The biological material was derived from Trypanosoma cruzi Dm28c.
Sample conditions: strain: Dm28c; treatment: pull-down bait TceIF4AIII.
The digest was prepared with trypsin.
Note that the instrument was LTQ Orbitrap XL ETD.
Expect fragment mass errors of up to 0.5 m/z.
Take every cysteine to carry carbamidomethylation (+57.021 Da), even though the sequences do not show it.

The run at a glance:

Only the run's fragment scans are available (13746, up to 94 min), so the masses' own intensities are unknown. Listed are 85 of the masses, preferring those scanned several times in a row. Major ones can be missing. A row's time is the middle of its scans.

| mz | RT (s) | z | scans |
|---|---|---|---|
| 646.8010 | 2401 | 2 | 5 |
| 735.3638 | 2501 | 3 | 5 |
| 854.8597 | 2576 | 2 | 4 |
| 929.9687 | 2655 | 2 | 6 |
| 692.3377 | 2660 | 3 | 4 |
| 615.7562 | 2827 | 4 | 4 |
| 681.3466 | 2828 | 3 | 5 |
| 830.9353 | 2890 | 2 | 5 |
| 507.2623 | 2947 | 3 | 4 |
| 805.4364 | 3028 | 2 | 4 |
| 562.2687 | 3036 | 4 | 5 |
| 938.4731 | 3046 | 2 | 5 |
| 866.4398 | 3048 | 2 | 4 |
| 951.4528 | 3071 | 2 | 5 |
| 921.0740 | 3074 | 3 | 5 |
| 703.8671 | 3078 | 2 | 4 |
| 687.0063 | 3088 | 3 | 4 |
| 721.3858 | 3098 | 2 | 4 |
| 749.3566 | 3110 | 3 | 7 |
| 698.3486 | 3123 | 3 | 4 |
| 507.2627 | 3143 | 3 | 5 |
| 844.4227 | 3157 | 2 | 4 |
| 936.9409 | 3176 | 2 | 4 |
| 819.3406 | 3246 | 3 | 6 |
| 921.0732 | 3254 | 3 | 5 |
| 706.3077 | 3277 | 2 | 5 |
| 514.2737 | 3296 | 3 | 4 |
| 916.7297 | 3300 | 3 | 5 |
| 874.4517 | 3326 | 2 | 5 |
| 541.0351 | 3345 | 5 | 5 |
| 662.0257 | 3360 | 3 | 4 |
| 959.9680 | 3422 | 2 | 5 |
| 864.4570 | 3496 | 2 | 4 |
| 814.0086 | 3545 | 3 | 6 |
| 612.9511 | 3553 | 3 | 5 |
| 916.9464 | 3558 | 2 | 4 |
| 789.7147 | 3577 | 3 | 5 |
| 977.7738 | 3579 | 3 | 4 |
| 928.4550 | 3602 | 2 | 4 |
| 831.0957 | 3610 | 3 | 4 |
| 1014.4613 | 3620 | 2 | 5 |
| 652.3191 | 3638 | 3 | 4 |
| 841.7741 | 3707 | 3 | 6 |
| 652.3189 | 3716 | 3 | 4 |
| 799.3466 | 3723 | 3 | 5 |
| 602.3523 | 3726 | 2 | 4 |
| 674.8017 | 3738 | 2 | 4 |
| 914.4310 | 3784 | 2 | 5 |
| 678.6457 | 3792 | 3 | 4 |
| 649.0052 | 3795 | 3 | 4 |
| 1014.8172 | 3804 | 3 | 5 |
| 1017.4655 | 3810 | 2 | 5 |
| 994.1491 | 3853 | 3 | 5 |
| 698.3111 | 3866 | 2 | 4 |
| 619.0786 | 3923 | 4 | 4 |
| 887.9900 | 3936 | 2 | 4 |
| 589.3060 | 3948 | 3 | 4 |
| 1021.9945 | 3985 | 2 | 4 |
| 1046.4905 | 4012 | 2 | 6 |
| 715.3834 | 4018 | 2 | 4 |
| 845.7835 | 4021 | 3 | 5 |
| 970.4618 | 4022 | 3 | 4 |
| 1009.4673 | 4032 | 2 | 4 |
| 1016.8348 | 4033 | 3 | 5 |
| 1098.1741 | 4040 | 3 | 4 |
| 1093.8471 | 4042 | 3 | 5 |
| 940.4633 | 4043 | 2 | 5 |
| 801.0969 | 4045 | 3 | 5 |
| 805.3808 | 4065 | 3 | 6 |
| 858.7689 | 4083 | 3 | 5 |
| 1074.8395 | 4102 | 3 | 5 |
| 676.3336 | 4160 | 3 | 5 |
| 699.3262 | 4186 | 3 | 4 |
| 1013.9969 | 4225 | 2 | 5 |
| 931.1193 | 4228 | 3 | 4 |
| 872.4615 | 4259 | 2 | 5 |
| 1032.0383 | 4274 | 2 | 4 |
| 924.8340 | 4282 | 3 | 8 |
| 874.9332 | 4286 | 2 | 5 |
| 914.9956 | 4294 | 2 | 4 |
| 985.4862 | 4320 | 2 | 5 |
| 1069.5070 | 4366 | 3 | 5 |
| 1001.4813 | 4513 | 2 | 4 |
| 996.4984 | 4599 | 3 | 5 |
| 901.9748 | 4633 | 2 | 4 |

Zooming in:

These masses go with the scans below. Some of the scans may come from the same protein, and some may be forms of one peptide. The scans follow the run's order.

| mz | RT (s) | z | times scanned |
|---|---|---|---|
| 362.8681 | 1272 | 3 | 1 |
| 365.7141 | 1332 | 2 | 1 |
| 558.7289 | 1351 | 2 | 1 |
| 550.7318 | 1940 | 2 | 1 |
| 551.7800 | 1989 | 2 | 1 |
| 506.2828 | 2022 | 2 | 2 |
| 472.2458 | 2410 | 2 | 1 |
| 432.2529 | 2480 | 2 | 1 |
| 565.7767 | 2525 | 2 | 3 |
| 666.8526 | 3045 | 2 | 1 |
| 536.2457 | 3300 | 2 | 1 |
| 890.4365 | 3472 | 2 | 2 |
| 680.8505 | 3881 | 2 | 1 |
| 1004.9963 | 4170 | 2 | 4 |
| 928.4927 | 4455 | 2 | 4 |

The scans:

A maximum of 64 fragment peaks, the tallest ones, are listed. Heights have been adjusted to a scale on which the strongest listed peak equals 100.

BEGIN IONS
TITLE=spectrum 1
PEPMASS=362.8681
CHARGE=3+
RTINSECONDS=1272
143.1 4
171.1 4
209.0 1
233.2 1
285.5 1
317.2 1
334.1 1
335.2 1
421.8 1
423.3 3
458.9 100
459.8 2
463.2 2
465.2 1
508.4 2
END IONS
Peak identities: 143.1 (a2) | 171.1 (b2) | 423.3 (y7^2+) | 458.9 (y8^2+) | 508.4 (y9^2+)
Top candidate: AVADQLKEGR
How sure: 90%
Protein: 40S ribosomal protein S8 (TCDM_07254, V5BJK3)

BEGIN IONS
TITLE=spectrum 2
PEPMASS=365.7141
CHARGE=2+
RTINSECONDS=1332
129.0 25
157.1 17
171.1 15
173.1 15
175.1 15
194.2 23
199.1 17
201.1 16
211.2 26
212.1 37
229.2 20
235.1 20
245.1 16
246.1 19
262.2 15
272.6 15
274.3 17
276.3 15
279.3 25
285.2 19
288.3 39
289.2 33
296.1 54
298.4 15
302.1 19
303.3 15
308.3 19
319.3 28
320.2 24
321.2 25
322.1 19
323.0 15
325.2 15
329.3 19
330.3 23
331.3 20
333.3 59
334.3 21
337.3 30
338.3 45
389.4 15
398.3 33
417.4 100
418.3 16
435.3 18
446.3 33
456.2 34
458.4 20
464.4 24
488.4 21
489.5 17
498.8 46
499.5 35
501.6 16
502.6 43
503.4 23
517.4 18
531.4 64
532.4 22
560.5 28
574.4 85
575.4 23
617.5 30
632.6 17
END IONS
Peak identities: no assignments
Top candidate: no reliable match

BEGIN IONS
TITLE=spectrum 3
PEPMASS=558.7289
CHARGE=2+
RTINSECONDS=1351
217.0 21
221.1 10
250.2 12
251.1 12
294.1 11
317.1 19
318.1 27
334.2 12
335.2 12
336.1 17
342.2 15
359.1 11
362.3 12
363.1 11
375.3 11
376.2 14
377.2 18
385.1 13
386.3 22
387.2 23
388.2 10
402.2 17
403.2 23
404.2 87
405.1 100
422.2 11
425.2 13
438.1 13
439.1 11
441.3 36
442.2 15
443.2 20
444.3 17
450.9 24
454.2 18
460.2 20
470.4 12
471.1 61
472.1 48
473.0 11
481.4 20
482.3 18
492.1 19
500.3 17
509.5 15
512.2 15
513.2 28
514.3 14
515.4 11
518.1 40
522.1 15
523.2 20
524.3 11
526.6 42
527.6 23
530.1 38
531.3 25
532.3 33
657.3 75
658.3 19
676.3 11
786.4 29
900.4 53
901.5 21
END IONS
Peak identities: 217.0 (b2) | 294.1 (y2) | 441.3 (y3) | 443.2 (b4-NH3) | 450.9 (y7^2+) | 460.2 (b4) | 657.3 (y5) | 676.3 (b6) | 786.4 (y6) | 900.4 (y7) | 901.5 (y7 M+1)
Top candidate: TDNETDFM[Oxidation]K
How sure: 99%
Protein: Uncharacterized protein (C4B63_251g12, A0A2V2UPB6)

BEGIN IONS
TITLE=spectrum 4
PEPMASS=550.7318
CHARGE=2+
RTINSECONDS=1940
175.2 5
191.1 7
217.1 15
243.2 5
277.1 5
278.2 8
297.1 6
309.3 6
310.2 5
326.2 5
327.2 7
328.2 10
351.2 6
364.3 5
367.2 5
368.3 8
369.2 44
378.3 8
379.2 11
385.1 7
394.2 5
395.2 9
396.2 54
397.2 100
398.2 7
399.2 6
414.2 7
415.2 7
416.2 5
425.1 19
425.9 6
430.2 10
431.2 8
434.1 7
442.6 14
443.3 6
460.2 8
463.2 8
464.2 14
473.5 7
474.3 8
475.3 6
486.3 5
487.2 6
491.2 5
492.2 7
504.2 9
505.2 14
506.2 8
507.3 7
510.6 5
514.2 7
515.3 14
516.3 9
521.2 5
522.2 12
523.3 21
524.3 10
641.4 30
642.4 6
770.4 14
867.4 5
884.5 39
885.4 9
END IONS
Compared with scan 3, the neutral mass is about 15.99 Da lighter. The peaks in common include scan 3's b2 and b4. Shifted by that mass: that scan's y2 to 278.2, y3 to 425.1, y5 to 641.4, y6 to 770.4, y7 to 884.5.
Peak identities: 217.1 (b2) | 278.2 (y2) | 425.1 (y3) | 460.2 (b4) | 522.2 (y4-H2O) | 523.3 (y4-NH3) | 641.4 (y5) | 642.4 (y5 M+1) | 770.4 (y6) | 867.4 (y7-NH3) | 884.5 (y7) | 885.4 (y7 M+1)
Top candidate: TDNETDFMK
How sure: 99%
Protein: Uncharacterized protein (C4B63_251g12, A0A2V2UPB6)

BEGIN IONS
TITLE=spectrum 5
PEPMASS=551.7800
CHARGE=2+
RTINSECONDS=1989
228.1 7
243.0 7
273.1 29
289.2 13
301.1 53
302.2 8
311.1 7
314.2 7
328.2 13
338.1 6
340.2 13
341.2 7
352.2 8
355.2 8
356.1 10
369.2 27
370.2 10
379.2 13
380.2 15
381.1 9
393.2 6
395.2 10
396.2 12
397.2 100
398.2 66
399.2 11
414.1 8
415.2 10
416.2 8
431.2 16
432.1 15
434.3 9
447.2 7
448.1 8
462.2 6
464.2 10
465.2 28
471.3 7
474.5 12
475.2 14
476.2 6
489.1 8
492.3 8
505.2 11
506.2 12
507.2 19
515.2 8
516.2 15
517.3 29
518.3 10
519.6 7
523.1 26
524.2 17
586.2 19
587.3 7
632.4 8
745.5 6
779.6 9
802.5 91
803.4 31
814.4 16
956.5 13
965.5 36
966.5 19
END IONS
Peak identities: 273.1 (a2) | 289.2 (y3) | 301.1 (b2) | 340.2 (b3-H2O) | 471.3 (b4) | 517.3 (y5) | 518.3 (y5 M+1) | 586.2 (b5) | 587.3 (b5 M+1) | 632.4 (y6) | 745.5 (y7) | 802.5 (y8) | 803.4 (y8 M+1) | 814.4 (b7) | 956.5 (b9) | 965.5 (y9) | 966.5 (y9 M+1)
Top candidate: HYGIDIDAAK
How sure: 50%
Not ruled out: HYGIDLDAAK (prob. 50%)
Protein: 40S ribosomal protein S8 (TCDM_07254, V5BJK3)

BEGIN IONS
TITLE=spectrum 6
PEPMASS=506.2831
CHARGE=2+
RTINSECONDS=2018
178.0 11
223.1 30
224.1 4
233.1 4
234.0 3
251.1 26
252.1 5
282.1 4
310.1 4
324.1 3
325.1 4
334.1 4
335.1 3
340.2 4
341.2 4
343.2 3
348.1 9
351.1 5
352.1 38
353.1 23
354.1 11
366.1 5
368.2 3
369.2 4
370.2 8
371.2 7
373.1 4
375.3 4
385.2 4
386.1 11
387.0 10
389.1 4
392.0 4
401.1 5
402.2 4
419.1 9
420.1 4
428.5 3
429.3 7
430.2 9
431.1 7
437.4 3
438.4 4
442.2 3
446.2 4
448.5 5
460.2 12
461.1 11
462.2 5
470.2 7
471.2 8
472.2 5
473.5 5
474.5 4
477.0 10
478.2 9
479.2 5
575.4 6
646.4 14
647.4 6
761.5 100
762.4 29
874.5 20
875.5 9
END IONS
Peak identities: 223.1 (a2) | 233.1 (b2-H2O) | 251.1 (b2) | 348.1 (b3-H2O) | 366.1 (b3) | 375.3 (y3) | 419.1 (b4-H2O or b8^2+) | 470.2 (y4-H2O) | 575.4 (y5) | 646.4 (y6) | 647.4 (y6 M+1) | 761.5 (y7) | 762.4 (y7 M+1) | 874.5 (y8) | 875.5 (y8 M+1)
Top candidate: HIDASLLSR
How sure: 99%
Protein: Uncharacterized protein (C4B63_251g12, A0A2V2UPB6)

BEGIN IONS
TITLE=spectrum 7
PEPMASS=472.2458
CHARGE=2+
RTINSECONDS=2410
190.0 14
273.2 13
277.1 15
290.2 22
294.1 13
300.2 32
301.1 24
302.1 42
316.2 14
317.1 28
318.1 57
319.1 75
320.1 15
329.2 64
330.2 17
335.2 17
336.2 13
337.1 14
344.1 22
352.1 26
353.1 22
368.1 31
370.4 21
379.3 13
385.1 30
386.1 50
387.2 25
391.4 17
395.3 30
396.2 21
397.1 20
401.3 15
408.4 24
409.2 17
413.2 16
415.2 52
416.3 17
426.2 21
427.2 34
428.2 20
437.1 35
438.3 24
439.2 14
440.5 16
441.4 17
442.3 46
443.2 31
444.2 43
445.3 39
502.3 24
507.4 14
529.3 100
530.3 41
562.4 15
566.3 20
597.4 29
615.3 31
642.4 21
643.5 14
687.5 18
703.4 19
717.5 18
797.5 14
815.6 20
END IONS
Peak identities: 302.1 (b3) | 329.2 (y3) | 379.3 (y7^2+) | 415.2 (b4) | 416.3 (b4 M+1) | 442.3 (y4) | 502.3 (b5) | 529.3 (y5) | 530.3 (y5 M+1) | 597.4 (b6-H2O) | 615.3 (b6) | 642.4 (y6)
Top candidate: DADLSLPGR
How sure: 99%
Protein: Uncharacterized protein (C4B63_251g12, A0A2V2UPB6)

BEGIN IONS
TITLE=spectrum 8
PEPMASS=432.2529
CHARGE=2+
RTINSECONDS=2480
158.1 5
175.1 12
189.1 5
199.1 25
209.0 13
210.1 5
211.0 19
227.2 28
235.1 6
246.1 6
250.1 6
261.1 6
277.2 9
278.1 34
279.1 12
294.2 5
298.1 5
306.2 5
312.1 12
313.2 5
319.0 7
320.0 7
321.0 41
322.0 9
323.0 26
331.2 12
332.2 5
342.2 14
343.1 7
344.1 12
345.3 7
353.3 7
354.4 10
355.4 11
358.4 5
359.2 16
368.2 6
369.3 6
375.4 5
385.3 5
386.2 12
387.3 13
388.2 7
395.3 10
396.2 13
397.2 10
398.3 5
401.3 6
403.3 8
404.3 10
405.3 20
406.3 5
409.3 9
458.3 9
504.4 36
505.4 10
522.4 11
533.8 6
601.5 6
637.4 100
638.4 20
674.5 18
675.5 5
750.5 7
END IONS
Peak identities: 158.1 (y1-NH3) | 175.1 (y1) | 199.1 (a2) | 227.2 (b2) | 246.1 (y2) | 342.2 (b3) | 409.3 (y3) | 522.4 (y4) | 637.4 (y5) | 638.4 (y5 M+1) | 750.5 (y6)
Top candidate: ILDIYAR
How sure: 50%
Not ruled out: LLDIYAR (prob. 50%)
Protein: a variant or close relative of Uncharacterized protein (C4B63_251g12, A0A2V2UPB6)

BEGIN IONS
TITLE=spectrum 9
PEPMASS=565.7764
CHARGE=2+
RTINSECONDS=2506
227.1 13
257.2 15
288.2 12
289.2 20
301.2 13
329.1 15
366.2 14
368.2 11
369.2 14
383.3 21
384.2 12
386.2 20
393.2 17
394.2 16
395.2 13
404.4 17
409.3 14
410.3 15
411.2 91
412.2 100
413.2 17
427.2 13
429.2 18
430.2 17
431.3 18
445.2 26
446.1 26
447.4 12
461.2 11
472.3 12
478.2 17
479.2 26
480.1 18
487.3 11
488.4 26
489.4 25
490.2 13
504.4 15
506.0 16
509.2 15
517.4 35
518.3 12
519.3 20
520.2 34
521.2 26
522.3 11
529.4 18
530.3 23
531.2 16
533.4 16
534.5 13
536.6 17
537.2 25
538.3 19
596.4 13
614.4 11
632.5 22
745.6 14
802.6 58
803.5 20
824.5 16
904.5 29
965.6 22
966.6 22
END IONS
Peak identities: 289.2 (y3) | 301.2 (a2) | 329.1 (b2) | 368.2 (b3-H2O) | 386.2 (b3) | 404.4 (y4) | 517.4 (y5) | 518.3 (y5 M+1) | 614.4 (b5 or y6-H2O) | 632.5 (y6) | 745.6 (y7) | 802.6 (y8) | 803.5 (y8 M+1) | 965.6 (y9)
Top candidate: [Formyl]-HYGIDIDAAK
How sure: 45%
Not ruled out: [Formyl]-HYGIDLDAAK (prob. 45%)
Protein: 40S ribosomal protein S8 (TCDM_07254, V5BJK3)

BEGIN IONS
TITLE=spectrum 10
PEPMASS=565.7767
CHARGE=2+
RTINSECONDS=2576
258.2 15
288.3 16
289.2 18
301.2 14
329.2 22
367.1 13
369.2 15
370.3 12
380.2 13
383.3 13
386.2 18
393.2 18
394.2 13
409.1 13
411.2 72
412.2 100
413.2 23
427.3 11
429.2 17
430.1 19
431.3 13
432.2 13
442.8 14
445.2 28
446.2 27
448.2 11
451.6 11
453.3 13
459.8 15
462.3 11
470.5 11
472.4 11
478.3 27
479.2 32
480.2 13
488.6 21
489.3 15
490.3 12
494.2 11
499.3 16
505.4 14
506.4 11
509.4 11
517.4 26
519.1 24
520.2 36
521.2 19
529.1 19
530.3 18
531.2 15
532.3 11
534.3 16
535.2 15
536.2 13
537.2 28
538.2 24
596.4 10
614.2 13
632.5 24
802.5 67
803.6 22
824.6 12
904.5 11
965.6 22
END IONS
Peak identities: 289.2 (y3) | 301.2 (a2) | 329.2 (b2) | 386.2 (b3) | 499.3 (b4) | 517.4 (y5) | 614.2 (b5) | 632.5 (y6) | 802.5 (y8) | 803.6 (y8 M+1) | 965.6 (y9)
Top candidate: [Formyl]-HYGIDIDAAK
How sure: 45%
Not ruled out: [Formyl]-HYGIDLDAAK (prob. 45%)
Protein: 40S ribosomal protein S8 (TCDM_07254, V5BJK3)

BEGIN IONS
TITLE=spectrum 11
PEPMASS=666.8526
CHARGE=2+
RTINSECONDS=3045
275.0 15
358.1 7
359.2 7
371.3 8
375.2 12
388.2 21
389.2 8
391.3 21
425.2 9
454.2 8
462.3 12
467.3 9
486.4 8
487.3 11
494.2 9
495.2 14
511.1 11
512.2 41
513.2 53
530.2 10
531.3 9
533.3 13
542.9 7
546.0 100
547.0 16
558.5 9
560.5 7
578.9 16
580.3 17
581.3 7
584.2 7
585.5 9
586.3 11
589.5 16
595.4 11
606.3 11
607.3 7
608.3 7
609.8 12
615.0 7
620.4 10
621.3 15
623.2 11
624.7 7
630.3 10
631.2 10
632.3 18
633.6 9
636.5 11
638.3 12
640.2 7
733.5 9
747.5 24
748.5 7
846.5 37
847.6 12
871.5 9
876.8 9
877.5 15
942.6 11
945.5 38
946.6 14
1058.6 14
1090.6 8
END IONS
Peak identities: 275.0 (b2) | 371.3 (b3-NH3) | 388.2 (b3) | 389.2 (b3 M+1) | 391.3 (y3) | 462.3 (y4) | 487.3 (b4) | 533.3 (y5) | 586.3 (b5) | 609.8 (y11^2+) | 747.5 (y7) | 748.5 (y7 M+1) | 846.5 (y8) | 847.6 (y8 M+1) | 871.5 (b8) | 942.6 (b9) | 945.5 (y9) | 946.6 (y9 M+1) | 1058.6 (y10)
Top candidate: NCIVVVDAAPFK
How sure: 99%
Protein: 40S ribosomal protein S8 (TCDM_07254, V5BJK3)

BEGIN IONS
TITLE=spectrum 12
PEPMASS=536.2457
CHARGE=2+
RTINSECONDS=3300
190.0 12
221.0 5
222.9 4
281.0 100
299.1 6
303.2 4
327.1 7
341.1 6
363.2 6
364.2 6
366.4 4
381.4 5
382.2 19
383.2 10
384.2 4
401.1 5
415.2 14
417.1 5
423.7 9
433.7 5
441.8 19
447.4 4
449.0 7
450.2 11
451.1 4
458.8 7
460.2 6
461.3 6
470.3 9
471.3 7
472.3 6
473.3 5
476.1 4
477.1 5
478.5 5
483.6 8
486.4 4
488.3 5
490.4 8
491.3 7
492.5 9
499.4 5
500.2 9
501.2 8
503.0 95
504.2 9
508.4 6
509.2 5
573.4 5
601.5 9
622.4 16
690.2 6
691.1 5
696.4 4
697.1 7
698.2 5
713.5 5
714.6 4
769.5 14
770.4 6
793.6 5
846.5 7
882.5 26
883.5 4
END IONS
Peak identities: 190.0 (b1) | 303.2 (b2) | 441.8 (y7^2+) | 450.2 (b3) | 451.1 (b3 M+1) | 622.4 (y5) | 769.5 (y6) | 770.4 (y6 M+1) | 882.5 (y7) | 883.5 (y7 M+1)
Top candidate: [Acetyl]-M[Oxidation]LFSCVEK
How sure: 90%
Protein: Uncharacterized protein (C4B63_251g12, A0A2V2UPB6)

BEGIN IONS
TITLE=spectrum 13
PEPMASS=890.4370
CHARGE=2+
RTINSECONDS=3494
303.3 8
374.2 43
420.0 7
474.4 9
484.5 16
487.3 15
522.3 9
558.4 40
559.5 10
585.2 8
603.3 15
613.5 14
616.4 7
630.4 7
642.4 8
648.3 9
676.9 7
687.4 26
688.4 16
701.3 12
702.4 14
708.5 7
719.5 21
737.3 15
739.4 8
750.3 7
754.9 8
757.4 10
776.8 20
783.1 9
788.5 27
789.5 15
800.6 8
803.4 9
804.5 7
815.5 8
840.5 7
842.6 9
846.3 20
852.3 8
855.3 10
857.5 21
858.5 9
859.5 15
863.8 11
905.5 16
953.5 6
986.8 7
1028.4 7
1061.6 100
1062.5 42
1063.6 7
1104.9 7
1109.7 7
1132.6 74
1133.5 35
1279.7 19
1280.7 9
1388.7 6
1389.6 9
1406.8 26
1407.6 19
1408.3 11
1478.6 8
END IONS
Peak identities: 303.3 (y2) | 374.2 (y3) | 487.3 (y4) | 522.3 (y9-H2O^2+) | 558.4 (y5) | 559.5 (y5 M+1) | 630.4 (b6-H2O) | 648.3 (b6) | 687.4 (y6) | 701.3 (b7-H2O) | 702.4 (b7-NH3) | 719.5 (b7) | 788.5 (y7) | 789.5 (y7 M+1) | 857.5 (y8-H2O) | 905.5 (b8) | 1061.6 (y9) | 1062.5 (y9 M+1) | 1132.6 (y10) | 1133.5 (y10 M+1) | 1279.7 (y11) | 1280.7 (y11 M+1) | 1388.7 (b13-H2O) | 1389.6 (b13-NH3) | 1406.8 (b13) | 1407.6 (b13 M+1)
Top candidate: LDTGNFAWSTEAIAQR
How sure: 99%
Protein: 40S ribosomal protein S8 (TCDM_07254, V5BJK3)

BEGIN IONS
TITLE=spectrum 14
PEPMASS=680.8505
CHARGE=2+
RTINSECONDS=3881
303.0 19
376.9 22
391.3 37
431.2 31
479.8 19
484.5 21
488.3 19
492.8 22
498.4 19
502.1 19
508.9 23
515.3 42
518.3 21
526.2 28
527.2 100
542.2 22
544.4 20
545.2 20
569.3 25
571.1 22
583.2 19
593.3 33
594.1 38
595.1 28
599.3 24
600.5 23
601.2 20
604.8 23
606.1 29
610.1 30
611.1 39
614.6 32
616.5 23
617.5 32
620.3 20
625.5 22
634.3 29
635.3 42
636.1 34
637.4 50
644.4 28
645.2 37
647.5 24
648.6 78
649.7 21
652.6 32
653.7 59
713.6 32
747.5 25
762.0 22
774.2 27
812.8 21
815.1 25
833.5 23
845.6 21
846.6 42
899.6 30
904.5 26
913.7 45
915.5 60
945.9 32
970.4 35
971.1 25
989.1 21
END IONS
Compared with scan 11, this peptide measures about 28.00 Da heavier. The peaks in common include scan 11's y3, y7, y8, y9 and y11^2+. Moved by the same mass: scan 11's b4 to 515.3, b5 to 614.6, b8 to 899.6.
Peak identities: 391.3 (y3) | 498.4 (b4-NH3) | 515.3 (b4) | 610.1 (y11^2+) | 614.6 (b5) | 648.6 (y6) | 649.7 (y6 M+1) | 713.6 (b6) | 747.5 (y7) | 846.6 (y8) | 899.6 (b8) | 945.9 (y9)
Top candidate: [Formyl]-NCIVVVDAAPFK
How sure: 85%
Protein: 40S ribosomal protein S8 (TCDM_07254, V5BJK3)

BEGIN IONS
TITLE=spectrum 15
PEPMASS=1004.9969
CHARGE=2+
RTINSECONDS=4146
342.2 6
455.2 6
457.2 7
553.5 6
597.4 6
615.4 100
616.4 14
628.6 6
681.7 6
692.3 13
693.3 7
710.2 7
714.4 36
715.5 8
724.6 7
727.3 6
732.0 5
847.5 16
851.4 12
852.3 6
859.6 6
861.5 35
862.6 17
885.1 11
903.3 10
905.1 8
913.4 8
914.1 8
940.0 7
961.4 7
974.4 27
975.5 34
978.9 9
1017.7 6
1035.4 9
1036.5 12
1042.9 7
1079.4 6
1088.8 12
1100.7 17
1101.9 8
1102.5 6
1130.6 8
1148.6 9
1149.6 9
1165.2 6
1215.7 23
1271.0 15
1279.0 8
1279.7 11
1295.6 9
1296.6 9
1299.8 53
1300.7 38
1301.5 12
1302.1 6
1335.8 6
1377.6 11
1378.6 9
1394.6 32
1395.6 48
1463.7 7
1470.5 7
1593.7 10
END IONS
Peak identities: 597.4 (y5-H2O) | 615.4 (y5) | 616.4 (y5 M+1) | 692.3 (b6-H2O) | 710.2 (b6) | 714.4 (y6) | 715.5 (y6 M+1) | 732.0 (y12^2+) | 861.5 (y7) | 862.6 (y7 M+1) | 961.4 (y16^2+) | 1035.4 (b9) | 1130.6 (b10-H2O) | 1148.6 (b10) | 1295.6 (b11) | 1299.8 (y11) | 1300.7 (y11 M+1) | 1377.6 (b12-NH3) | 1378.6 (b12-NH3 M+1) | 1394.6 (b12) | 1463.7 (a13)
Top candidate: SNSEEYPDILFVPTLER
How sure: 90%
Protein: Uncharacterized protein (C4B63_251g12, A0A2V2UPB6)

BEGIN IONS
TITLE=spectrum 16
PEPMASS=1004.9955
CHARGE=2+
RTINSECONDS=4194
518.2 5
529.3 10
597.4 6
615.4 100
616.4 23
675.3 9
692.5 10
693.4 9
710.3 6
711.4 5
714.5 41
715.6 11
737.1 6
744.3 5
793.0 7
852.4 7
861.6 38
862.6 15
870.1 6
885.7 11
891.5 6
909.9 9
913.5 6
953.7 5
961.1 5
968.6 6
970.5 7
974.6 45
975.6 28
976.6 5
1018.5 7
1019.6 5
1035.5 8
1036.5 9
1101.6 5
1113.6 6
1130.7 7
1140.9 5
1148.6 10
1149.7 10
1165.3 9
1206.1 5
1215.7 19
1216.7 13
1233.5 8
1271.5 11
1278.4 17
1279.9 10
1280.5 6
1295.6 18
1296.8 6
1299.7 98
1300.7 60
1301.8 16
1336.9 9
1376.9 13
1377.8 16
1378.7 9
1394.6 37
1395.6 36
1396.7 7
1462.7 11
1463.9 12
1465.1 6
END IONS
The same precursor as scan 15. Shared peaks include that scan's b9, b10, b11, b12, y5, y6, y7 and y11.
Peak identities: 518.2 (y4) | 529.3 (b5-H2O) | 597.4 (y5-H2O) | 615.4 (y5) | 616.4 (y5 M+1) | 710.3 (b6) | 714.5 (y6) | 715.6 (y6 M+1) | 861.6 (y7) | 862.6 (y7 M+1) | 974.6 (y8) | 975.6 (y8 M+1) | 1018.5 (b9-NH3) | 1019.6 (b9-NH3 M+1) | 1035.5 (b9) | 1148.6 (b10) | 1295.6 (b11) | 1299.7 (y11) | 1300.7 (y11 M+1) | 1394.6 (b12) | 1395.6 (b12 M+1) | 1462.7 (y12)
Top candidate: SNSEEYPDILFVPTLER
How sure: 99%
Protein: Uncharacterized protein (C4B63_251g12, A0A2V2UPB6)

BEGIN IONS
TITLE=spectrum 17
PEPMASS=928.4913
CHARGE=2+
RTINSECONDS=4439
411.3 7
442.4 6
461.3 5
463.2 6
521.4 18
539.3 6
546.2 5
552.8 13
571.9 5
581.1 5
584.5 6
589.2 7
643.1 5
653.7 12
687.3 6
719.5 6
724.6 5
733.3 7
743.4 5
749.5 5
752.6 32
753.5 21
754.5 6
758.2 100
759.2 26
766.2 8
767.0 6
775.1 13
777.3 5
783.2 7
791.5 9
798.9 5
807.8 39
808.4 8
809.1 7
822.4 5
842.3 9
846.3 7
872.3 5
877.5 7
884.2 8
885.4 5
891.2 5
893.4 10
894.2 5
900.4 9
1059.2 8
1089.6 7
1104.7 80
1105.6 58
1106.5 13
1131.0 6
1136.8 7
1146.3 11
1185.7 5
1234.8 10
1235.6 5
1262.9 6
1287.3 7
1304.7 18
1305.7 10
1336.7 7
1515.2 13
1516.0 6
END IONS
Peak identities: 411.3 (a4) | 521.4 (y3) | 552.8 (y8^2+ or b5) | 724.6 (a7) | 752.6 (b7) | 758.2 (y12^2+) | 807.8 (y13^2+) | 893.4 (y6-NH3) | 1104.7 (y8) | 1105.6 (y8 M+1) | 1304.7 (y10) | 1305.7 (y10 M+1) | 1515.2 (y12)
Top candidate: IEVPLAEPPLYLWCR
How sure: 99%
Protein: Uncharacterized protein (C4B63_251g12, A0A2V2UPB6)

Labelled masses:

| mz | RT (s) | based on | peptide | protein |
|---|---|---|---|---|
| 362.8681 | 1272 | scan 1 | AVADQLKEGR | 40S ribosomal protein S8 (V5BJK3) |
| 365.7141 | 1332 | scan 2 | not assigned | - |
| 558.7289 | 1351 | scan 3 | TDNETDFM[Oxidation]K | Uncharacterized protein (A0A2V2UPB6) |
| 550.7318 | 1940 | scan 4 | TDNETDFMK | Uncharacterized protein (A0A2V2UPB6) |
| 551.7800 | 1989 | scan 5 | HYGIDIDAAK (I or L uncertain) | 40S ribosomal protein S8 (V5BJK3) |
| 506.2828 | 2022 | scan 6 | HIDASLLSR | Uncharacterized protein (A0A2V2UPB6) |
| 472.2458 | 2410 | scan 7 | DADLSLPGR | Uncharacterized protein (A0A2V2UPB6) |
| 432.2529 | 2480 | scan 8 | ILDIYAR (I or L uncertain) | a variant or close relative of Uncharacterized protein (A0A2V2UPB6) |
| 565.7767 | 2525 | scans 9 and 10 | [Formyl]-HYGIDIDAAK (I or L uncertain) | 40S ribosomal protein S8 (V5BJK3) |
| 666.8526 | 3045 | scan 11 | NCIVVVDAAPFK | 40S ribosomal protein S8 (V5BJK3) |
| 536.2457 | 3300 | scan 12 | [Acetyl]-M[Oxidation]LFSCVEK | Uncharacterized protein (A0A2V2UPB6) |
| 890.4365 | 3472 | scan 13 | LDTGNFAWSTEAIAQR | 40S ribosomal protein S8 (V5BJK3) |
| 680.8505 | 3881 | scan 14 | [Formyl]-NCIVVVDAAPFK | 40S ribosomal protein S8 (V5BJK3) |
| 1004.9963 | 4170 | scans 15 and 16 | SNSEEYPDILFVPTLER | Uncharacterized protein (A0A2V2UPB6) |
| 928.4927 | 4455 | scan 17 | IEVPLAEPPLYLWCR | Uncharacterized protein (A0A2V2UPB6) |

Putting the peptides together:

- Scans 1, 5, 9, 10, 11, 13 and 14: 4 peptides of 40S ribosomal protein S8 (TCDM_07254, V5BJK3). These scans cover residues 95-110, 134-145, 151-160 and 210-219 of its 256 residues.
- Scans 3, 4, 6, 7, 8, 12, 15, 16 and 17: 7 peptides of Uncharacterized protein (C4B63_251g12, A0A2V2UPB6) or of its close relatives.